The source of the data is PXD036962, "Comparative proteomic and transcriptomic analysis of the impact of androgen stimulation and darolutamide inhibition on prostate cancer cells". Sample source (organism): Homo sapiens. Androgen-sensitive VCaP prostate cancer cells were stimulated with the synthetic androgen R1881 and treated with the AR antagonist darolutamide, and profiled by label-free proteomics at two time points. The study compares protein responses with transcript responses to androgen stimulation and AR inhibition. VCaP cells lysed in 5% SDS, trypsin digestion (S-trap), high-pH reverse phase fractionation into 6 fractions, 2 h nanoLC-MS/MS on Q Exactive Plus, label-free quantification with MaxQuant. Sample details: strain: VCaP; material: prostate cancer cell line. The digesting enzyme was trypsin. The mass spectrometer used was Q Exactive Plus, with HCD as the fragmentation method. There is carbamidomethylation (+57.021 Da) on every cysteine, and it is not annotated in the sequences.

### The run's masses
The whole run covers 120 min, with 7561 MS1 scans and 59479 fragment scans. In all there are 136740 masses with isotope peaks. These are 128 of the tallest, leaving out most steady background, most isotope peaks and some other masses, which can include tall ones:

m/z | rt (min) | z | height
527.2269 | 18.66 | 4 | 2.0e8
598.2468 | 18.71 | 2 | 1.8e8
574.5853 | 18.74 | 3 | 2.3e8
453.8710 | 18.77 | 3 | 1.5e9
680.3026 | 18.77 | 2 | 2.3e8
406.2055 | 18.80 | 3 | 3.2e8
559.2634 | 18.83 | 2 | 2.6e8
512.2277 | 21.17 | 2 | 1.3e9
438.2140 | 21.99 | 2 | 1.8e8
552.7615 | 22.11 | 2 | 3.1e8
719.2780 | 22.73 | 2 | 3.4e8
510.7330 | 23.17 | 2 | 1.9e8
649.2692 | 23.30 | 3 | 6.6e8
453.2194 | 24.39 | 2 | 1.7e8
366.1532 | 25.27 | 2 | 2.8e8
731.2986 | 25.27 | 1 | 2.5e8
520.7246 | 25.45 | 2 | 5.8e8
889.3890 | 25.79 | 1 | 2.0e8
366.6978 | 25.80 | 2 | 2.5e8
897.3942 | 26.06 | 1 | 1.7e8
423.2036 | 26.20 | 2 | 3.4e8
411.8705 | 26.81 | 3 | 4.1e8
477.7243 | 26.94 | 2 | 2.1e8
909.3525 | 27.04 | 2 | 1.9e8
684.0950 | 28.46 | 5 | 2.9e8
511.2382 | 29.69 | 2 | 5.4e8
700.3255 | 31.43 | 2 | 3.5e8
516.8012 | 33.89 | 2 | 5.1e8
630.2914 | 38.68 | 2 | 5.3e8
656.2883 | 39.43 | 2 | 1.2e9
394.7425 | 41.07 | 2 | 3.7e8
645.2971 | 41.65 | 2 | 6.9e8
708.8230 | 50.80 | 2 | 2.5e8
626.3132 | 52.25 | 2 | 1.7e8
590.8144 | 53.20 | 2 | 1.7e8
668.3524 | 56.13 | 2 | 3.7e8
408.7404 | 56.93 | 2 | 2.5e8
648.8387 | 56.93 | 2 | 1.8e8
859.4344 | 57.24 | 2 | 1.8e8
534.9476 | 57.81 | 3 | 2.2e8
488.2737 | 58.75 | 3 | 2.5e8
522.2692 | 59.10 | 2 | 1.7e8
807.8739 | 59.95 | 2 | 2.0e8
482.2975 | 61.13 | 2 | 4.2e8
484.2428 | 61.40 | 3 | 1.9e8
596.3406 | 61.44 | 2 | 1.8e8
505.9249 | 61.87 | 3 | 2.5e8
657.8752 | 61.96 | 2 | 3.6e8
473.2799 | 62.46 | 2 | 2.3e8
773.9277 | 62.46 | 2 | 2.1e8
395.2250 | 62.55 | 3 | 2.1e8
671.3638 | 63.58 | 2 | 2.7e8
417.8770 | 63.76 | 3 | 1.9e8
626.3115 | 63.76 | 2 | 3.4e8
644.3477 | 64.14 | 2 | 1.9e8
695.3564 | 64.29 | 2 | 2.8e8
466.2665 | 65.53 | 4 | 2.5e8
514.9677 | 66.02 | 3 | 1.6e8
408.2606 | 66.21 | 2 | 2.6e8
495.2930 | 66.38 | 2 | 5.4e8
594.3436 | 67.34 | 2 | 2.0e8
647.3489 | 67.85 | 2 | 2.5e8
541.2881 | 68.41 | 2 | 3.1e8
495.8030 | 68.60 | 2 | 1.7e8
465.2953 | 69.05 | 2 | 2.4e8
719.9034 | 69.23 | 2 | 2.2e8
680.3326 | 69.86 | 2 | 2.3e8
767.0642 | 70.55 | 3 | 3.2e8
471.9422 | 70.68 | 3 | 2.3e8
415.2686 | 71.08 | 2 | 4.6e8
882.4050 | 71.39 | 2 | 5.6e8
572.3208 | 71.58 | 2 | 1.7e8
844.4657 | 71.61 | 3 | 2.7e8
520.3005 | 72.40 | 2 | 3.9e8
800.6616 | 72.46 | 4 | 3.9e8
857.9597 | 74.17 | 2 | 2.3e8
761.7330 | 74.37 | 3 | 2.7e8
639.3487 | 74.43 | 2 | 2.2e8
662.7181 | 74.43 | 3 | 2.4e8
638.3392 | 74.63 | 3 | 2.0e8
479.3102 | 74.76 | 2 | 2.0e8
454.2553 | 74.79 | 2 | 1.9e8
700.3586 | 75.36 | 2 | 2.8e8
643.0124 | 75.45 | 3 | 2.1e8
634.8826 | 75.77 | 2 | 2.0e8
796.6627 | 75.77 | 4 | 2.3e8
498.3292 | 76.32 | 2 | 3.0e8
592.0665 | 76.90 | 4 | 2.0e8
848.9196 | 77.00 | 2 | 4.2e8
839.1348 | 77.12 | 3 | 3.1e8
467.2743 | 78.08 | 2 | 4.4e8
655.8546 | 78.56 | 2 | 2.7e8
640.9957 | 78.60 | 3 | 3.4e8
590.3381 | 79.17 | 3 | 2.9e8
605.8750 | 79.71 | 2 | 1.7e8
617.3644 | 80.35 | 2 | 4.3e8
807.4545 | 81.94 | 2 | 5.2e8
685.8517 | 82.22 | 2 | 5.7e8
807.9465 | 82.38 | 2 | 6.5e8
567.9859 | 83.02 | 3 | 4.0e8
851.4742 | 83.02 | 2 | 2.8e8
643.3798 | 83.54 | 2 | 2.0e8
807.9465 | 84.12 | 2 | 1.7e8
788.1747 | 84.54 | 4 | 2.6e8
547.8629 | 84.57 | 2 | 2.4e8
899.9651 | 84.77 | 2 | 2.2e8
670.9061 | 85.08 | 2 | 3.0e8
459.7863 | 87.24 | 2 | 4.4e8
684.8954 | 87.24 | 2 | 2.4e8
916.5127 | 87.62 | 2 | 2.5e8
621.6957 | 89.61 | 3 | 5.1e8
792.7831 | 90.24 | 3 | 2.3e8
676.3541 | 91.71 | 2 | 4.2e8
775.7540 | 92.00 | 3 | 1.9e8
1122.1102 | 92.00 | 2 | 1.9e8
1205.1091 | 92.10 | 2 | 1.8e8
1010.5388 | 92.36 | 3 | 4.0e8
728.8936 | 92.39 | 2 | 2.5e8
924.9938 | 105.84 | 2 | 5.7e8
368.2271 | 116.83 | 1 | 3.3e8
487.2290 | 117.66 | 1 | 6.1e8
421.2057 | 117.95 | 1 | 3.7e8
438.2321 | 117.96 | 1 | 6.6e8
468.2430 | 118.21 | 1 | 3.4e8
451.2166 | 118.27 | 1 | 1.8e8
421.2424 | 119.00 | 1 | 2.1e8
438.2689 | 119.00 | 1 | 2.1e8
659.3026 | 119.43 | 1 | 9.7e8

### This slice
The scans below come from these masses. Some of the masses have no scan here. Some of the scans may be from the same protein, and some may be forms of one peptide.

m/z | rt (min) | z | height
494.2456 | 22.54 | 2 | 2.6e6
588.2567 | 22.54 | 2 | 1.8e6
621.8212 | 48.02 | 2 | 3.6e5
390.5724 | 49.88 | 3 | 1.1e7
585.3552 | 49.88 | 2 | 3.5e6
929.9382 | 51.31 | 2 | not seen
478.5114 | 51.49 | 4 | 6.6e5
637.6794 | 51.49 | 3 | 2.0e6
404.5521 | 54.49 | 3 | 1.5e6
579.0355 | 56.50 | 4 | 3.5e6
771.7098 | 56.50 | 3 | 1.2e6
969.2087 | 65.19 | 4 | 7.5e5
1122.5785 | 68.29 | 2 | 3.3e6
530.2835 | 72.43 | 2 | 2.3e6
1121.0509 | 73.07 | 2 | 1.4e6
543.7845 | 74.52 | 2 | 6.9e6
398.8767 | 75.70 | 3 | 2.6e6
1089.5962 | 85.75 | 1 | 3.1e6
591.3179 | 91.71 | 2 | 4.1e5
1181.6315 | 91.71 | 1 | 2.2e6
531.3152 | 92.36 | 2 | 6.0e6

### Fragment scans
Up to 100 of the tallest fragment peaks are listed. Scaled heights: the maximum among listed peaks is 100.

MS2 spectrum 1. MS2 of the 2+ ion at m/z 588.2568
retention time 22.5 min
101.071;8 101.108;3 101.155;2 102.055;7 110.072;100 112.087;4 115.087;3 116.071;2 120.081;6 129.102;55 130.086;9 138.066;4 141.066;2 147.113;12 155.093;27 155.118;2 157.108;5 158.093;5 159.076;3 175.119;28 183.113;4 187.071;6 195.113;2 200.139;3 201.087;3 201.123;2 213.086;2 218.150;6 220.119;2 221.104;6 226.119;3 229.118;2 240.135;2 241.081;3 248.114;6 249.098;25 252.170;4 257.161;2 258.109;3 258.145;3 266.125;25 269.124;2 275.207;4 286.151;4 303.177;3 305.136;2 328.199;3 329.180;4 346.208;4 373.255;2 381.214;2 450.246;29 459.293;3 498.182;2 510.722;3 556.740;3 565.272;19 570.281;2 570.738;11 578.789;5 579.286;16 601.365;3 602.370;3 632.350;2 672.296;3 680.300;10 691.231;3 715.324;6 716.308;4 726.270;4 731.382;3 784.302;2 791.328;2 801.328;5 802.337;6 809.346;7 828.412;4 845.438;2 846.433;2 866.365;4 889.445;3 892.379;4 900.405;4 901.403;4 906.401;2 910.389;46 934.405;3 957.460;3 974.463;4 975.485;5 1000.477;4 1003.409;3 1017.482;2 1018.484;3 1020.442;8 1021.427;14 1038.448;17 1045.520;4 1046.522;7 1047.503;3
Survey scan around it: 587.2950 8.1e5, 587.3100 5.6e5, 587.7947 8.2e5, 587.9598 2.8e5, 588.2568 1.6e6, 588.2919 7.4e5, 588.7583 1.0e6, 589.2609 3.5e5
Best hit: HQTEDDFQR [99%]
Fragment assignments: {"imm. Q": 101.071, "imm. E": 102.055, "imm. H": 110.072, "imm. R-NH3": 112.087, "imm. F": 120.081, "y1-H2O": 157.108, "y1-NH3": 158.093, "y1": 175.119, "b2-H2O": 248.114, "b2-NH3": 249.098, "b2": 266.125, "y2-NH3": 286.151, "y2": 303.177, "y3": 450.246, "y8-H2O++": 510.722, "y4": 565.272, "y5": 680.300, "b6": 726.270, "y6-H2O": 791.328, "y6": 809.346, "y7-H2O": 892.379, "y7": 910.389, "y8-H2O": 1020.442, "y8-NH3": 1021.427, "y8": 1038.448}
Likely co-fragmented peptide: KAEEDAALQAK/2 at m/z 587.31, with y1 147.113, b2 200.139, y2 218.150, b3 329.180, y3 346.208, y4 459.293, y6 601.365, b7 715.324, b8 828.412, y8 845.438, y10 1045.520

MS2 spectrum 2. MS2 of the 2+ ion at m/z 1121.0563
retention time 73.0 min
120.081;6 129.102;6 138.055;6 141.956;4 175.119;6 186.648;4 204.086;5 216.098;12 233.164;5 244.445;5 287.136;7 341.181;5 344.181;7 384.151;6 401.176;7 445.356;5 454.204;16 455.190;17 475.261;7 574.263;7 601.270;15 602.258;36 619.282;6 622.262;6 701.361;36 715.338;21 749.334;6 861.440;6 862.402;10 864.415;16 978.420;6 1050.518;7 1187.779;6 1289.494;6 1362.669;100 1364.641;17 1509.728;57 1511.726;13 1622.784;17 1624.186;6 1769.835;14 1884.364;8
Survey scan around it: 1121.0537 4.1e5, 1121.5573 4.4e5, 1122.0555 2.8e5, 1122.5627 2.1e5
Best hit: NTGGAAFIFPNTSVYPEATQR [90%]
Fragment assignments: {"imm. F": 120.081, "y1": 175.119, "b2": 216.098, "internal TGGA": 287.136, "b5-NH3": 384.151, "b5": 401.176, "b6-H2O": 454.204, "b6-NH3": 455.190, "y4": 475.261, "b7-H2O": 601.270, "b7-NH3": 602.258, "b7": 619.282, "y6": 701.361, "b8-NH3": 715.338, "b9-NH3": 862.402, "y7": 864.415, "y9": 1050.518, "y12": 1362.669, "y13": 1509.728}

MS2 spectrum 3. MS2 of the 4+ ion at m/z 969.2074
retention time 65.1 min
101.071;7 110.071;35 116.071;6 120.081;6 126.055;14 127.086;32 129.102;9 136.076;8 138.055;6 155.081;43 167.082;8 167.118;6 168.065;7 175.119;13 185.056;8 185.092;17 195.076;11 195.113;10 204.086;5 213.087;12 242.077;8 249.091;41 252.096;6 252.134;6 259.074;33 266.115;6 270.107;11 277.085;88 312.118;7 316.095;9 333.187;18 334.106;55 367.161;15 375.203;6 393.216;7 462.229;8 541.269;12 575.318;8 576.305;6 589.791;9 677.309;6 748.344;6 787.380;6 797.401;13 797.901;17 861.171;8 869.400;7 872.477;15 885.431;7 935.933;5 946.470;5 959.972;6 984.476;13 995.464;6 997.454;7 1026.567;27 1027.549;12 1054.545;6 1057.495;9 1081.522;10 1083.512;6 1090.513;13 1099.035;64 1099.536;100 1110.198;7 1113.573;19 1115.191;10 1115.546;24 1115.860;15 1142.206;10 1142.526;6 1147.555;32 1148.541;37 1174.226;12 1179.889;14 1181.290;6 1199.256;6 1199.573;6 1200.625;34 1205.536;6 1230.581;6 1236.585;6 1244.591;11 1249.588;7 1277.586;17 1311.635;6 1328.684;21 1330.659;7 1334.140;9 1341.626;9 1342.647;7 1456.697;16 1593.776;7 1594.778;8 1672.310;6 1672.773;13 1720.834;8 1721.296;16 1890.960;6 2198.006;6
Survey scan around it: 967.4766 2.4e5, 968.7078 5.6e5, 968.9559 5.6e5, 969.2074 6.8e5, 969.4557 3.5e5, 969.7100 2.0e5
Best hit: M[+15.9949]EGPPPTYSEVIGHYPGSSFQHQQSSGPPSLLEGTR isolated at M+3 [98%]
Fragment assignments: {"imm. Q": 101.071, "imm. H": 110.071, "imm. F": 120.081, "internal GP-CO": 127.086, "imm. Y": 136.076, "internal GP": 155.081, "internal PS-H2O": 167.082, "internal PP-CO": 167.118, "y1": 175.119, "internal PS": 185.092, "internal PP": 195.113, "b2-CH4SO": 213.087, "a2": 249.091, "internal GPP": 252.134, "b2-H2O": 259.074, "b3-CH4SO": 270.107, "b2": 277.085, "b3-H2O": 316.095, "y3": 333.187, "b3": 334.106, "b4-CH4SO": 367.161, "y4": 462.229, "y5": 575.318, "internal PTYSEV": 677.309, "y22+++": 787.380, "y15++": 797.401, "y15++ iso1": 797.901, "y8": 872.477, "y10": 1026.567, "y21-NH3++": 1090.513, "y21++": 1099.035, "y21++ iso1": 1099.536, "y11": 1113.573, "y31+++": 1115.191, "y32+++": 1147.555, "y33+++": 1179.889, "y12": 1200.625, "y24++": 1277.586, "y13-NH3": 1311.635, "y13": 1328.684, "y25++": 1334.140, "y15": 1593.776, "y15 iso1": 1594.778, "y31++": 1672.310, "y32++": 1720.834}

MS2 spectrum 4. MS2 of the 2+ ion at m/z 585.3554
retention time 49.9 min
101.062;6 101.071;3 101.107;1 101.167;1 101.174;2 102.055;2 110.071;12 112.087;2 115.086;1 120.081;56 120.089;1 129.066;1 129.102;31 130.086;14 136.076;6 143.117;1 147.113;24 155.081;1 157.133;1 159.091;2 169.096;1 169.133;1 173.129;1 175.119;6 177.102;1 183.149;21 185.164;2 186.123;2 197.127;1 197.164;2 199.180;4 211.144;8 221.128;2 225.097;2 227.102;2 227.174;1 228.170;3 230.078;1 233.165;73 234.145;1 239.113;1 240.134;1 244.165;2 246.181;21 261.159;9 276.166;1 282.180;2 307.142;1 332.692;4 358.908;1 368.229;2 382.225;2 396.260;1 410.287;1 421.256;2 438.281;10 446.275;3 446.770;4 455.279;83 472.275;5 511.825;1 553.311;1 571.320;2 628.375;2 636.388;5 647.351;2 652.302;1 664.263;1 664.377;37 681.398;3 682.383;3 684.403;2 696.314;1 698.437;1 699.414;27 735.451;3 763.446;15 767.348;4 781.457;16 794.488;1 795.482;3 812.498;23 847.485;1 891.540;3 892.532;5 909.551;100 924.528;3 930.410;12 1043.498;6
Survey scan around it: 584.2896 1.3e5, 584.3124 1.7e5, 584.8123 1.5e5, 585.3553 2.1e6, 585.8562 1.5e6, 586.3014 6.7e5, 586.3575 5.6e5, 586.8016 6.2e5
Best hit: FIPLARPEVK [99%]
Fragment assignments: {"imm. K": 101.107, "imm. E": 102.055, "imm. R-NH3": 112.087, "imm. F": 120.081, "y1-H2O": 129.102, "y1-NH3": 130.086, "y1": 147.113, "internal IP-CO": 183.149, "internal IP": 211.144, "internal PE": 227.102, "y2-H2O": 228.170, "a2": 233.165, "y2": 246.181, "b2": 261.159, "internal PLA": 282.180, "internal PLAR": 438.281, "y8-H2O++": 446.275, "y8-NH3++": 446.770, "y8++": 455.279, "y4": 472.275, "y9++": 511.825, "y5": 628.375, "internal PLARPE": 664.377, "y6-NH3": 682.383, "b6": 698.437, "y6": 699.414, "y7-H2O": 794.488, "b7": 795.482, "y7": 812.498, "y8-H2O": 891.540, "y8-NH3": 892.532, "y8": 909.551, "b8": 924.528}

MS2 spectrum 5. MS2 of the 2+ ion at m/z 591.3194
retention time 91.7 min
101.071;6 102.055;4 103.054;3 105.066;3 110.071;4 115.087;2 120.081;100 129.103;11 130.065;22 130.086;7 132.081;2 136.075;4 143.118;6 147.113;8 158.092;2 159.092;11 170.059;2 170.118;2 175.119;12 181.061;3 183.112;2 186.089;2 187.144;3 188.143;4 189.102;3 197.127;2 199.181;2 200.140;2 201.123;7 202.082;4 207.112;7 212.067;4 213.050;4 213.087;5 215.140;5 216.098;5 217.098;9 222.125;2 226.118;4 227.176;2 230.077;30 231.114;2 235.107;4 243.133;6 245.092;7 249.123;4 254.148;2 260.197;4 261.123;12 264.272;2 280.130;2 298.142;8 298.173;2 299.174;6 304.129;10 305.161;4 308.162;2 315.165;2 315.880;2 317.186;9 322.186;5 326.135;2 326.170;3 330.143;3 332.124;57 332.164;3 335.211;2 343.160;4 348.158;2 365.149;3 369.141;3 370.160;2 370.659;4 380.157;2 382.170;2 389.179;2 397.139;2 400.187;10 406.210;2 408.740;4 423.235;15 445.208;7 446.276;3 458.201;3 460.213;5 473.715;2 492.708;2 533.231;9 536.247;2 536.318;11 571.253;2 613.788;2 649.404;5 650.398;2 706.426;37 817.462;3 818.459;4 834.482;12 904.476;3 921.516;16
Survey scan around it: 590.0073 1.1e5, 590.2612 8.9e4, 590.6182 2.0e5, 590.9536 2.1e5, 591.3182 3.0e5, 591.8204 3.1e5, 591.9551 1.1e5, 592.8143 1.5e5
Best hit: [+42.0106]-AFSQGLLTFR [99%]
Fragment assignments: {"imm. Q": 101.071, "imm. F": 120.081, "y1-NH3": 158.092, "y1": 175.119, "b2": 261.123, "internal QGL": 299.174, "y2-NH3": 305.161, "y2": 322.186, "b3-H2O": 330.143, "b3": 348.158, "y3-NH3": 406.210, "y7-H2O++": 408.740, "y3": 423.235, "b4-H2O": 458.201, "b5": 533.231, "y4": 536.318, "y5": 649.404, "y6": 706.426, "y7-NH3": 817.462, "y7": 834.482, "y8": 921.516}

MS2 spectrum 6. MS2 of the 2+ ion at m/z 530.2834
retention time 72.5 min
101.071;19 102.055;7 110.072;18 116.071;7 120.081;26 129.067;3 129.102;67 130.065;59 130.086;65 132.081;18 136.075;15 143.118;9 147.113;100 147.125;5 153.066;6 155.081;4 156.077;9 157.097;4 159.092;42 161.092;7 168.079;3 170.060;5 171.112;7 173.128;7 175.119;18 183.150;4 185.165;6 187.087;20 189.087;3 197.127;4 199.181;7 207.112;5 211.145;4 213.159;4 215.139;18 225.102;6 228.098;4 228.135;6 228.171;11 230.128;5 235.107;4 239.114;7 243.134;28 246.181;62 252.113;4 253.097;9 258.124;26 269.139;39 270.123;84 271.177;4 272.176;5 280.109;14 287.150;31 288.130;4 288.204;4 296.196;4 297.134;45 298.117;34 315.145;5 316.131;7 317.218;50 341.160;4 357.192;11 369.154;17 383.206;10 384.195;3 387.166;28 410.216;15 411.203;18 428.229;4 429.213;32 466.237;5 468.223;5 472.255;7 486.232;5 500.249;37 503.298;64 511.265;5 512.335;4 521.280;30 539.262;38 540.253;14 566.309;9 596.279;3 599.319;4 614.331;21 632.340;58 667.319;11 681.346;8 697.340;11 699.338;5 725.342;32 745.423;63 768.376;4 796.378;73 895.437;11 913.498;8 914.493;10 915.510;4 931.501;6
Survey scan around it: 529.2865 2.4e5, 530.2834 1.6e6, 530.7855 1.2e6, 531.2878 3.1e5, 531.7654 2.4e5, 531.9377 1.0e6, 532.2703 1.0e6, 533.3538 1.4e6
Best hit: QWLEWAVK [99%]
Fragment assignments: {"a1": 101.071, "imm. E": 102.055, "y1-H2O": 129.102, "y1-NH3": 130.086, "internal AV-CO": 143.118, "y1": 147.113, "imm. W": 159.092, "internal AV": 171.112, "internal LE-CO": 215.139, "y2-H2O": 228.171, "internal WA-CO": 230.128, "internal LE": 243.134, "y2": 246.181, "internal WA": 258.124, "a2": 287.150, "b2-H2O": 297.134, "b2-NH3": 298.117, "b2": 315.145, "internal EW": 316.131, "y3": 317.218, "internal WAV": 357.192, "internal EWA-H2O": 369.154, "internal EWA": 387.166, "b3-H2O": 410.216, "b3-NH3": 411.203, "b3": 428.229, "internal WLE": 429.213, "internal EWAV": 486.232, "internal LEWA": 500.249, "y4": 503.298, "precursor-H2O++": 521.280, "b4-H2O": 539.262, "y5-H2O": 614.331, "y5": 632.340, "b5-H2O": 725.342, "y6": 745.423, "b6-H2O": 796.378, "b7-H2O": 895.437, "y7-H2O": 913.498, "y7": 931.501}

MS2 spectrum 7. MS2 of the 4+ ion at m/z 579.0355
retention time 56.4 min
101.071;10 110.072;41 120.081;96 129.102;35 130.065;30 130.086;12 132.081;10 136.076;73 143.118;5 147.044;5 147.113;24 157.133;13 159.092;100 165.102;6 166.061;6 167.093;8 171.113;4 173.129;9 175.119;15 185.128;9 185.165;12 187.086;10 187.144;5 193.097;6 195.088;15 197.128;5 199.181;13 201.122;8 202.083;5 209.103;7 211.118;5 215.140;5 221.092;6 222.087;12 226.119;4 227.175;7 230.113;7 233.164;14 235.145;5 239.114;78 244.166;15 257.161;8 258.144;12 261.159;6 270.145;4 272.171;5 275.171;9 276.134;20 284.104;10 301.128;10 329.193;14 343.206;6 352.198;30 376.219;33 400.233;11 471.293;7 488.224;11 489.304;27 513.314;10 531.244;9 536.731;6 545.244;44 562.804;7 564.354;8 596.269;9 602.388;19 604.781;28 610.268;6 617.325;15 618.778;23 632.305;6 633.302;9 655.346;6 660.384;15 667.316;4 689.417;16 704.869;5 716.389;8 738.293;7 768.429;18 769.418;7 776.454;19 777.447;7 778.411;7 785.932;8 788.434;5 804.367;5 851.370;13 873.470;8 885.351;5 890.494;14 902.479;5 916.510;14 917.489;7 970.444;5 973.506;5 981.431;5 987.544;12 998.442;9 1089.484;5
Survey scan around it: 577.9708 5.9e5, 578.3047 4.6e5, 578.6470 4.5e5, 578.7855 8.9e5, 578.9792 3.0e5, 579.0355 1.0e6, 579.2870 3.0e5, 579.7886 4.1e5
Best hit: THISNNHGNNFWNSSLLTQK isolated at M+1 [99%]
Fragment assignments: {"imm. Q": 101.071, "imm. H": 110.072, "imm. F": 120.081, "y1-H2O": 129.102, "y1-NH3": 130.086, "y1": 147.113, "imm. W": 159.092, "internal HG-CO": 167.093, "internal IS-CO": 173.129, "internal LT-CO": 187.144, "internal HG": 195.088, "internal LT-H2O": 197.128, "internal LL-CO": 199.181, "internal IS": 201.122, "internal SN": 202.083, "a2": 211.118, "internal LT": 215.140, "internal LL": 227.175, "internal TQ": 230.113, "b2": 239.114, "y2-H2O": 257.161, "y2-NH3": 258.144, "y2": 275.171, "internal WN": 301.128, "b3": 352.198, "y3": 376.219, "y4-H2O": 471.293, "b9++": 488.224, "y4": 489.304, "b10-NH3++": 536.731, "b10++": 545.244, "y5": 602.388, "b11-NH3++": 610.268, "b11++": 618.778, "b6": 667.316, "y6": 689.417, "y7": 776.454, "b7": 804.367, "y8-NH3": 873.470, "y8": 890.494, "b10": 1089.484}

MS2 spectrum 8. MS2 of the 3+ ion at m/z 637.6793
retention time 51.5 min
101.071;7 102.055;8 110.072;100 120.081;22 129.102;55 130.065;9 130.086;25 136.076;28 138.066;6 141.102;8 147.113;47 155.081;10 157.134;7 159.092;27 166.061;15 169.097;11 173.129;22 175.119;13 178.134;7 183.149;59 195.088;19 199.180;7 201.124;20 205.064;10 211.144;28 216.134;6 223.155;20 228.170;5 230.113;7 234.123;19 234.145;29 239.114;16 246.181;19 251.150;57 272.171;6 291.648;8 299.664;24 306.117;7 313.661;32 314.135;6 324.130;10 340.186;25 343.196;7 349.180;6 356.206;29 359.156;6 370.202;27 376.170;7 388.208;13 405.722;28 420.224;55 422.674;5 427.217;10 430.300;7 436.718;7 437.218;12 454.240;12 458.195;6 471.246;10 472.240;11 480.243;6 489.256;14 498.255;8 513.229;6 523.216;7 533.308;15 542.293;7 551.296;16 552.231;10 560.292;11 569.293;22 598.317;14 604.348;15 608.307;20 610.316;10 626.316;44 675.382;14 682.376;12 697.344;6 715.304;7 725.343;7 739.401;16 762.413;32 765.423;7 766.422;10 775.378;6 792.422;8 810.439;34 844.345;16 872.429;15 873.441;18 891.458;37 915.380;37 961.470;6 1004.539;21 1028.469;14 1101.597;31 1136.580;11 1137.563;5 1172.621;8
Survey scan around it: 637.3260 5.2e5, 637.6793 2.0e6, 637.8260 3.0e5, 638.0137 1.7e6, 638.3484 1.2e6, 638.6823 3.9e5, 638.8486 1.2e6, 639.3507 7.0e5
Best hit: LHHTHIAPLESAAIWSK [99%]
Fragment assignments: {"imm. E": 102.055, "imm. H": 110.072, "y1-H2O": 129.102, "y1-NH3": 130.086, "internal AP-CO": 141.102, "y1": 147.113, "imm. W": 159.092, "internal AP": 169.097, "internal PL-CO": 183.149, "internal PL": 211.144, "y2-H2O": 216.134, "a2": 223.155, "internal SAA": 230.113, "y2": 234.145, "internal HT": 239.114, "b2": 251.150, "b5++": 313.661, "internal PLE": 340.186, "internal SAAI": 343.196, "internal ESAA": 359.156, "b6++": 370.202, "internal HHT": 376.170, "b3": 388.208, "b7++": 405.722, "y3": 420.224, "internal PLES": 427.217, "b4-H2O": 471.246, "b4": 489.256, "internal PLESA": 498.255, "internal HHTH": 513.229, "y4": 533.308, "y10-H2O++": 542.293, "y10++": 551.296, "internal PLESAA": 569.293, "a5": 598.317, "y5": 604.348, "b5-H2O": 608.307, "b5": 626.316, "y6": 675.382, "b6": 739.401, "y7": 762.413, "b7-H2O": 792.422, "b7": 810.439, "y8-H2O": 873.441, "y8": 891.458, "y9": 1004.539, "y10": 1101.597, "y11": 1172.621}

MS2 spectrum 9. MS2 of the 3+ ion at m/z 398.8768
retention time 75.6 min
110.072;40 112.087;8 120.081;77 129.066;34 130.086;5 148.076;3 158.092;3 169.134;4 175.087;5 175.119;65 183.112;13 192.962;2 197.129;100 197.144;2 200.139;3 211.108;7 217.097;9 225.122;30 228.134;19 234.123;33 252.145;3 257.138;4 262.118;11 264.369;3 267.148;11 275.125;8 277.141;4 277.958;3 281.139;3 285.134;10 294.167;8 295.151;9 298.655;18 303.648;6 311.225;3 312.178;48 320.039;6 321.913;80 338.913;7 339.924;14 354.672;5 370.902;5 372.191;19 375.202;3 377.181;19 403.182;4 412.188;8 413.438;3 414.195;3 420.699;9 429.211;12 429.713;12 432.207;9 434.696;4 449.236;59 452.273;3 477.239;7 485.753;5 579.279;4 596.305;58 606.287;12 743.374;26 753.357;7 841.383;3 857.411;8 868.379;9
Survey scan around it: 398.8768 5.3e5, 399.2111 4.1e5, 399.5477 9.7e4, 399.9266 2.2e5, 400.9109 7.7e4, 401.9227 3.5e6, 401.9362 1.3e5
Best hit: [-17.0265]-QILNFFHHR [99%]
Fragment assignments: {"imm. H": 110.072, "imm. R-NH3": 112.087, "imm. F": 120.081, "y1-NH3": 158.092, "y1": 175.119, "a2": 197.129, "internal LN-CO": 200.139, "b2": 225.122, "internal LN": 228.134, "internal NF-CO": 234.123, "internal FH-CO": 257.138, "internal NF": 262.118, "internal HH": 275.125, "internal FH": 285.134, "y2-H2O": 294.167, "y2-NH3": 295.151, "y4++": 298.655, "y2": 312.178, "y5++": 372.191, "internal LNF": 375.202, "y6-NH3++": 420.699, "y6++": 429.211, "y6++ iso1": 429.713, "y3-NH3": 432.207, "y3": 449.236, "y7-NH3++": 477.239, "y7++": 485.753, "y4-NH3": 579.279, "y4": 596.305, "y5": 743.374, "y6": 857.411}

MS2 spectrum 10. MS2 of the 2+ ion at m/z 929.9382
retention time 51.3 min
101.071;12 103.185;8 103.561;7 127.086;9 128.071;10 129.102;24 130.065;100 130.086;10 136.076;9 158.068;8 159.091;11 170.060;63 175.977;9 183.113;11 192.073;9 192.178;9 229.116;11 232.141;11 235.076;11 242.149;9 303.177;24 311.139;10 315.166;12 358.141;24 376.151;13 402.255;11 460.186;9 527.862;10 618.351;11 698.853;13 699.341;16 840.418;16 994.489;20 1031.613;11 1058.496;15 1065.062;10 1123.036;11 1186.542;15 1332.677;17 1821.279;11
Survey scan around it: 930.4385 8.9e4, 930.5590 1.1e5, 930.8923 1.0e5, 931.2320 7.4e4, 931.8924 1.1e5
Best hit: EVM[+15.9949]SPLQAM[+15.9949]SSYTVAGR [99%]
Fragment assignments: {"imm. Q": 101.071, "imm. Y": 136.076, "b2": 229.116, "y2": 232.141, "y3": 303.177, "b3-H2O": 358.141, "b3": 376.151, "y13++": 698.853, "y8": 840.418, "y10-CH4SO": 994.489, "y10": 1058.496, "y11": 1186.542}

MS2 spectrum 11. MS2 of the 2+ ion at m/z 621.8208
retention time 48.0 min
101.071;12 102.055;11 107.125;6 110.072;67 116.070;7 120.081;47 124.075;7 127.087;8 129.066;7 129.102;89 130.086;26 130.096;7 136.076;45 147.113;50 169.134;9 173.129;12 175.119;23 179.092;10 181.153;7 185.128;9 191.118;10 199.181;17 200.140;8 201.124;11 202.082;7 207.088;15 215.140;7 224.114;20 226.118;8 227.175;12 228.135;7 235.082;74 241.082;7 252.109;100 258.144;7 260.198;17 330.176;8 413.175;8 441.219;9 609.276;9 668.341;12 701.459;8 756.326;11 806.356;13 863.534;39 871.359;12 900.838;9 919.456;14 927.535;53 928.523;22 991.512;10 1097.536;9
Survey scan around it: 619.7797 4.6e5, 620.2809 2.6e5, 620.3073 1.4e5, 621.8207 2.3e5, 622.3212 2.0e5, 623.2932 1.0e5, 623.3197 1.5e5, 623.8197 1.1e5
Best hit: NHPM[+15.9949]LM[+15.9949]NLLK [99%]
Fragment assignments: {"imm. H": 110.072, "y1-H2O": 129.102, "y1-NH3": 130.086, "y1": 147.113, "a2": 224.114, "b2-NH3": 235.082, "b2": 252.109, "y2": 260.198, "b5": 609.276, "b6": 756.326, "b7-CH4SO": 806.356, "y8-CH4SO": 927.535, "y8": 991.512}

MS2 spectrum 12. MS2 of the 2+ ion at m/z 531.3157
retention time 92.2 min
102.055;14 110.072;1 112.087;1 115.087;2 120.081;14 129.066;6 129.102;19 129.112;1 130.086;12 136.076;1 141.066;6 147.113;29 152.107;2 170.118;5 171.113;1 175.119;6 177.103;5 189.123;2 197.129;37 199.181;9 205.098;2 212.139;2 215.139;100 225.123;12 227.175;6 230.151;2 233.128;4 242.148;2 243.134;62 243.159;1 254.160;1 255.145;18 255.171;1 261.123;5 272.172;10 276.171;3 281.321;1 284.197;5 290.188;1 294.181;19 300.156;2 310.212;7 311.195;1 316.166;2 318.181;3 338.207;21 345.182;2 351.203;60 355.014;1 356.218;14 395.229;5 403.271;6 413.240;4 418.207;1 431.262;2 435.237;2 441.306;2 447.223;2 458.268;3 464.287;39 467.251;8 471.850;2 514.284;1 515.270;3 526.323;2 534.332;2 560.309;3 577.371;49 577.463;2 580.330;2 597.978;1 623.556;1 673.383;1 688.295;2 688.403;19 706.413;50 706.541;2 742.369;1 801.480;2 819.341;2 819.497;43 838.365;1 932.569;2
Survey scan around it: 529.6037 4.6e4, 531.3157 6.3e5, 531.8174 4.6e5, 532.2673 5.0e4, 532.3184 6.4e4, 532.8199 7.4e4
Best hit: ELLELLGFK [99%]
Fragment assignments: {"a1": 102.055, "imm. F": 120.081, "y1-H2O": 129.102, "y1-NH3": 130.086, "y1": 147.113, "internal LG": 171.113, "internal GF-CO": 177.103, "internal LL-CO": 199.181, "internal GF": 205.098, "a2": 215.139, "b2-H2O": 225.123, "internal LL": 227.175, "b2": 243.134, "y2-H2O": 276.171, "internal LLG": 284.197, "y2": 294.181, "internal LGF": 318.181, "b3-H2O": 338.207, "y3": 351.203, "b3": 356.218, "internal ELLG": 413.240, "internal LLGF": 431.262, "y4": 464.287, "b4-H2O": 467.251, "y5": 577.371, "b5-H2O": 580.330, "y6-H2O": 688.403, "y6": 706.413, "y7-H2O": 801.480, "y7": 819.497}

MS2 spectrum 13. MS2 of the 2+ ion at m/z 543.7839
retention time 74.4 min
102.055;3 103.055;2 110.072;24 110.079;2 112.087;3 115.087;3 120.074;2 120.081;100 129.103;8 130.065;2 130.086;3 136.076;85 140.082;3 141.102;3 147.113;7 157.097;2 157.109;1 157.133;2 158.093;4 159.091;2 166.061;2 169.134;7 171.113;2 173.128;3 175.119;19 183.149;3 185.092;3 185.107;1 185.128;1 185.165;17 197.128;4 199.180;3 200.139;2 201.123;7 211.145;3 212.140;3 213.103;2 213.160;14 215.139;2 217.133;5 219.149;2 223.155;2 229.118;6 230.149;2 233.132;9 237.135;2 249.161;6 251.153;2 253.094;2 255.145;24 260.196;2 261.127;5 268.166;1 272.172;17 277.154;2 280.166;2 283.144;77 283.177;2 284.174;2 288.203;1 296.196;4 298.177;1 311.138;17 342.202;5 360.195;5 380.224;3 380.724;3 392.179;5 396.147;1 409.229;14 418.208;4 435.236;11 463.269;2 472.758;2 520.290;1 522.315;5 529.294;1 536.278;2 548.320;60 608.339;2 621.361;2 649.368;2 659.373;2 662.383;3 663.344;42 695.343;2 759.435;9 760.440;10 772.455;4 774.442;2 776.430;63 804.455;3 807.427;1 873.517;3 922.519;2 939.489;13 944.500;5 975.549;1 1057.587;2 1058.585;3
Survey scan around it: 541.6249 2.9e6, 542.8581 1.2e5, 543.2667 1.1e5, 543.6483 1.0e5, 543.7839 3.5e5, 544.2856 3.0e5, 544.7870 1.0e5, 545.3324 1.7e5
Best hit: FYLDLYPR [99%]
Fragment assignments: {"imm. R-NH3": 112.087, "imm. F": 120.081, "imm. Y": 136.076, "y1-H2O": 157.109, "y1-NH3": 158.093, "y1": 175.119, "internal LD-CO": 201.123, "internal LD": 229.118, "internal YL-CO": 249.161, "y2-NH3": 255.145, "y2": 272.172, "internal YL": 277.154, "a2": 283.144, "b2": 311.138, "internal LDL": 342.202, "internal YLD": 392.179, "y3-NH3": 418.208, "y3": 435.236, "y4": 548.320, "y5": 663.344, "y6": 776.430, "y7": 939.489}

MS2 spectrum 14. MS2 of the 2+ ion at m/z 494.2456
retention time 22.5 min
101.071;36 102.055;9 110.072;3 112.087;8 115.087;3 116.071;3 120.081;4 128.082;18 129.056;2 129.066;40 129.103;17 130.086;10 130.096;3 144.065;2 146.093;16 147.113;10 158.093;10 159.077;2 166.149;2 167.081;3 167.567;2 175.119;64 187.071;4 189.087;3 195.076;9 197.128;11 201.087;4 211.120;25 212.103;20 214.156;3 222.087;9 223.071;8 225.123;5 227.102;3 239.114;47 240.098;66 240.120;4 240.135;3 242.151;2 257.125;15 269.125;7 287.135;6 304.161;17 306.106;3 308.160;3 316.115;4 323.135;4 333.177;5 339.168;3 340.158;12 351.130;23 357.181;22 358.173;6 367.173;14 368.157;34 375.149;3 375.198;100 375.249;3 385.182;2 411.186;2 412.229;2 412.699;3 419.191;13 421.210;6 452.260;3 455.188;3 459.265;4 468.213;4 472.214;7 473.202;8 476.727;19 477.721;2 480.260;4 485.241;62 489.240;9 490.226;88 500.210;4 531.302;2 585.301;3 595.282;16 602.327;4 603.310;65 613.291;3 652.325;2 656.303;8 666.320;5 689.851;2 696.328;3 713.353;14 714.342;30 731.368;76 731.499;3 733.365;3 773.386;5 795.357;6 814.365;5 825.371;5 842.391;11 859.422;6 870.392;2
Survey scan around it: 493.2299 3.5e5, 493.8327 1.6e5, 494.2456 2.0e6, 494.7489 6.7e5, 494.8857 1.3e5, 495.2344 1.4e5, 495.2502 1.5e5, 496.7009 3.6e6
Best hit: QQQLDAER [99%]
Fragment assignments: {"a1": 101.071, "imm. E": 102.055, "imm. R-NH3": 112.087, "y1-NH3": 158.093, "internal DA-CO": 159.077, "y1": 175.119, "internal DA": 187.071, "internal AE": 201.087, "internal QL-CO": 214.156, "b2-H2O": 239.114, "b2-NH3": 240.098, "internal QL": 242.151, "b2": 257.125, "y2-NH3": 287.135, "y2": 304.161, "internal DAE": 316.115, "y3-NH3": 358.173, "b3-H2O": 367.173, "b3-NH3": 368.157, "y3": 375.198, "b3": 385.182, "y7-H2O++": 421.210, "y4-H2O": 472.214, "y4-NH3": 473.202, "b4-H2O": 480.260, "precursor-H2O++": 485.241, "y4": 490.226, "y5-H2O": 585.301, "b5-H2O": 595.282, "y5": 603.310, "b5": 613.291, "b6-H2O": 666.320, "y6-H2O": 713.353, "y6-NH3": 714.342, "y6": 731.368, "b7-H2O": 795.357, "y7": 859.422}

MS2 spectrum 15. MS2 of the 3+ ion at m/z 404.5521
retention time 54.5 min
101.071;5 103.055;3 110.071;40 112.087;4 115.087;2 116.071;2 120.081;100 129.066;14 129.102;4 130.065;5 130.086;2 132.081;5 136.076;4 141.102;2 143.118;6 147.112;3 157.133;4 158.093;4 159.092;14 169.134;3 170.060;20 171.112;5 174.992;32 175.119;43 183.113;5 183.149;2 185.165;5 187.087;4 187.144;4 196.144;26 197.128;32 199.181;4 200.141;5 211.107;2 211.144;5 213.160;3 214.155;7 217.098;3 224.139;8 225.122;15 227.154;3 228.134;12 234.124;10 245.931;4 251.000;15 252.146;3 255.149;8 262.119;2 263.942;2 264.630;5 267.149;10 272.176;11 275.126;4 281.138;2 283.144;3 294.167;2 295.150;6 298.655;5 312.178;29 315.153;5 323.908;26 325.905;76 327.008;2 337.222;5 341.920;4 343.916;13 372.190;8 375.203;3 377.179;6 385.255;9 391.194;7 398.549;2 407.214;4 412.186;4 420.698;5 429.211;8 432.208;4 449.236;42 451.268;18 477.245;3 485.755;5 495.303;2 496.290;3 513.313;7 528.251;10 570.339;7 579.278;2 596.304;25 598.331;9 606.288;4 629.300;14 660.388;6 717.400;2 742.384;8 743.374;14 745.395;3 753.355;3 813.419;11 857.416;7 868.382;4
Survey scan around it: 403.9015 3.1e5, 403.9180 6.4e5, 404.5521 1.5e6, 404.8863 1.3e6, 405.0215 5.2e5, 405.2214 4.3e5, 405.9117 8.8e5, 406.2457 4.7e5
Relative to scan 9, this peptide measures about 17.03 Da heavier. Recurring here: that scan's y3, y4, y4++, y5, y5++, y6, y6++ and y7++.
Best hit: QILNFFHHR [99%]
Fragment assignments: {"a1": 101.071, "imm. H": 110.071, "imm. R-NH3": 112.087, "imm. F": 120.081, "y1-NH3": 158.093, "y1": 175.119, "internal LN-CO": 200.141, "a2": 214.155, "b2-H2O": 224.139, "y3++": 225.122, "internal LN": 228.134, "internal NF-CO": 234.124, "internal NF": 262.119, "internal HH": 275.126, "y2-H2O": 294.167, "y2-NH3": 295.150, "y4++": 298.655, "y2": 312.178, "b3-H2O": 337.222, "y5++": 372.190, "internal LNF": 375.203, "precursor-H2O+++": 398.549, "y6-NH3++": 420.698, "y6++": 429.211, "y3-NH3": 432.208, "y3": 449.236, "b4-H2O": 451.268, "y7-NH3++": 477.245, "y7++": 485.755, "y4-NH3": 579.278, "y4": 596.304, "b5-H2O": 598.331, "y5": 743.374, "y6": 857.416}
Likely co-fragmented peptide: WIVALTHSER/3 at m/z 404.56, with y3 391.194, y4 528.251, y5 629.300, y6 742.384, y7 813.419

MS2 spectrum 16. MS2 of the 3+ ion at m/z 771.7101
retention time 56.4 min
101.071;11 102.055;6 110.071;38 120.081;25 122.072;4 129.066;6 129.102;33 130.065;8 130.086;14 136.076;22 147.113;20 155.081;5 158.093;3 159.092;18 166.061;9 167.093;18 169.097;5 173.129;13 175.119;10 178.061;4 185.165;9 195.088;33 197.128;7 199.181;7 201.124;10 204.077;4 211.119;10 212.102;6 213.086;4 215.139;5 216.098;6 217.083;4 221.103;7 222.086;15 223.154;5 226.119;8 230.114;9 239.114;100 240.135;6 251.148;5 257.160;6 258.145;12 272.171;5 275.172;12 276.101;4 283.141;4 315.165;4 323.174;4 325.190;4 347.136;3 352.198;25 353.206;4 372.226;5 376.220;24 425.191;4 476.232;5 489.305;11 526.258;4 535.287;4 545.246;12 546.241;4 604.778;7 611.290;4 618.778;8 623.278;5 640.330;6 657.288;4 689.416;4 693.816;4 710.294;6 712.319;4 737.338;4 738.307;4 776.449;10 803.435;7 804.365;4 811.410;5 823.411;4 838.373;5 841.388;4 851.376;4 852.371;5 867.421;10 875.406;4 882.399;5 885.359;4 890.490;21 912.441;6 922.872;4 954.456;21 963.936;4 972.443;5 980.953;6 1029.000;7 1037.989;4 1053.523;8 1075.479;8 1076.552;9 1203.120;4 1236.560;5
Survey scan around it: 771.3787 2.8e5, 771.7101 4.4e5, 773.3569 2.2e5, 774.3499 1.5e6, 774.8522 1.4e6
Best hit: THISNNHGNNFWNSSLLTQK isolated at M+1 [99%]
Fragment assignments: {"imm. Q": 101.071, "imm. H": 110.071, "imm. F": 120.081, "y1-H2O": 129.102, "y1-NH3": 130.086, "y1": 147.113, "imm. W": 159.092, "internal HG-CO": 167.093, "internal IS-CO": 173.129, "internal HG": 195.088, "internal LT-H2O": 197.128, "internal IS": 201.124, "a2": 211.119, "internal TQ-H2O": 212.102, "internal LT": 215.139, "b2-H2O": 221.103, "internal TQ": 230.114, "b2": 239.114, "y2-H2O": 257.160, "y2-NH3": 258.145, "y2": 275.172, "internal ISN": 315.165, "b3": 352.198, "y3": 376.220, "y4": 489.305, "b10++": 545.246, "b11++": 618.778, "y6": 689.416, "y7": 776.449, "b7": 804.365, "y14++": 823.411, "y8": 890.490, "y17-NH3++": 972.443, "y17++": 980.953, "y18-NH3++": 1029.000, "y9": 1076.552, "b11": 1236.560}

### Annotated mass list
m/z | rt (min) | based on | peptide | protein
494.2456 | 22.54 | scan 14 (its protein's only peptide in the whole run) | QQQLDAER | GEMIN8 (rests on one peptide)
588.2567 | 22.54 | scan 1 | HQTEDDFQR | MED1
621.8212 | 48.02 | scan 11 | NHPM[+15.9949]LM[+15.9949]NLLK | MED1
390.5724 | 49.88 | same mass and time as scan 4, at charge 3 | FIPLARPEVK | SAMHD1
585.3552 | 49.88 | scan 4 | FIPLARPEVK | SAMHD1
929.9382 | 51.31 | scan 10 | EVM[+15.9949]SPLQAM[+15.9949]SSYTVAGR | NLN
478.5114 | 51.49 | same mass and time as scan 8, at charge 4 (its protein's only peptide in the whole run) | LHHTHIAPLESAAIWSK | PMEPA1 (rests on one peptide)
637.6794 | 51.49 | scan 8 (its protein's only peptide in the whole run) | LHHTHIAPLESAAIWSK | PMEPA1 (rests on one peptide)
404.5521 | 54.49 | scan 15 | QILNFFHHR | RIMOC1
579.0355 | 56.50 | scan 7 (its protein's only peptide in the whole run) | THISNNHGNNFWNSSLLTQK isolated at M+1 | ZNF761 (rests on one peptide)
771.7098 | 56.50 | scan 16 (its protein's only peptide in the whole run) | THISNNHGNNFWNSSLLTQK isolated at M+1 | ZNF761 (rests on one peptide)
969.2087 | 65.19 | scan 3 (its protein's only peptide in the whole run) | M[+15.9949]EGPPPTYSEVIGHYPGSSFQHQQSSGPPSLLEGTR isolated at M+3 | PMEPA1 (rests on one peptide)
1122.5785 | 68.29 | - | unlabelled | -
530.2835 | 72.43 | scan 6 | QWLEWAVK | ERG
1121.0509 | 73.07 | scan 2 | NTGGAAFIFPNTSVYPEATQR | ERG
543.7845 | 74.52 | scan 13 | FYLDLYPR | NLN (or a close relative)
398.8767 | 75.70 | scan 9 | [-17.0265]-QILNFFHHR | RIMOC1
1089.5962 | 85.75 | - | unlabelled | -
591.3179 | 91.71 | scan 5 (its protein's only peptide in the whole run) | [+42.0106]-AFSQGLLTFR | ZNF761 (rests on one peptide)
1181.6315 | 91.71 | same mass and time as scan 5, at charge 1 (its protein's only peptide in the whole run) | [+42.0106]-AFSQGLLTFR | ZNF761 (rests on one peptide)
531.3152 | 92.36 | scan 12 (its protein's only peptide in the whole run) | ELLELLGFK | GSTCD (rests on one peptide)

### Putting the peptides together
- Scans 1 and 11: 2 peptides of Mediator of RNA polymerase II transcription subunit 1 (MED1, Q15648). These scans cover residues 641-650 and 702-710 of its 1581 residues.
- Scans 2 and 6: 2 peptides of Transcriptional regulator ERG (ERG, P11308). These scans cover residues 141-148 and 223-243 of its 479 residues.
- Scans 3 and 8: 2 peptides of Protein TMEPAI (PMEPA1, Q969W9). These scans cover residues 225-277 of its 287 residues.
- Scans 5, 7 and 16: 2 peptides of Zinc finger protein 761 (ZNF761, Q86XN6). These scans cover residues 2-11 and 186-205 of its 746 residues.
- Scans 10 and 13: 2 peptides of Neurolysin, mitochondrial (NLN, Q9BYT8). These scans cover residues 29-45 and 435-442 of its 704 residues. 1 of the peptides could also come from a close relative.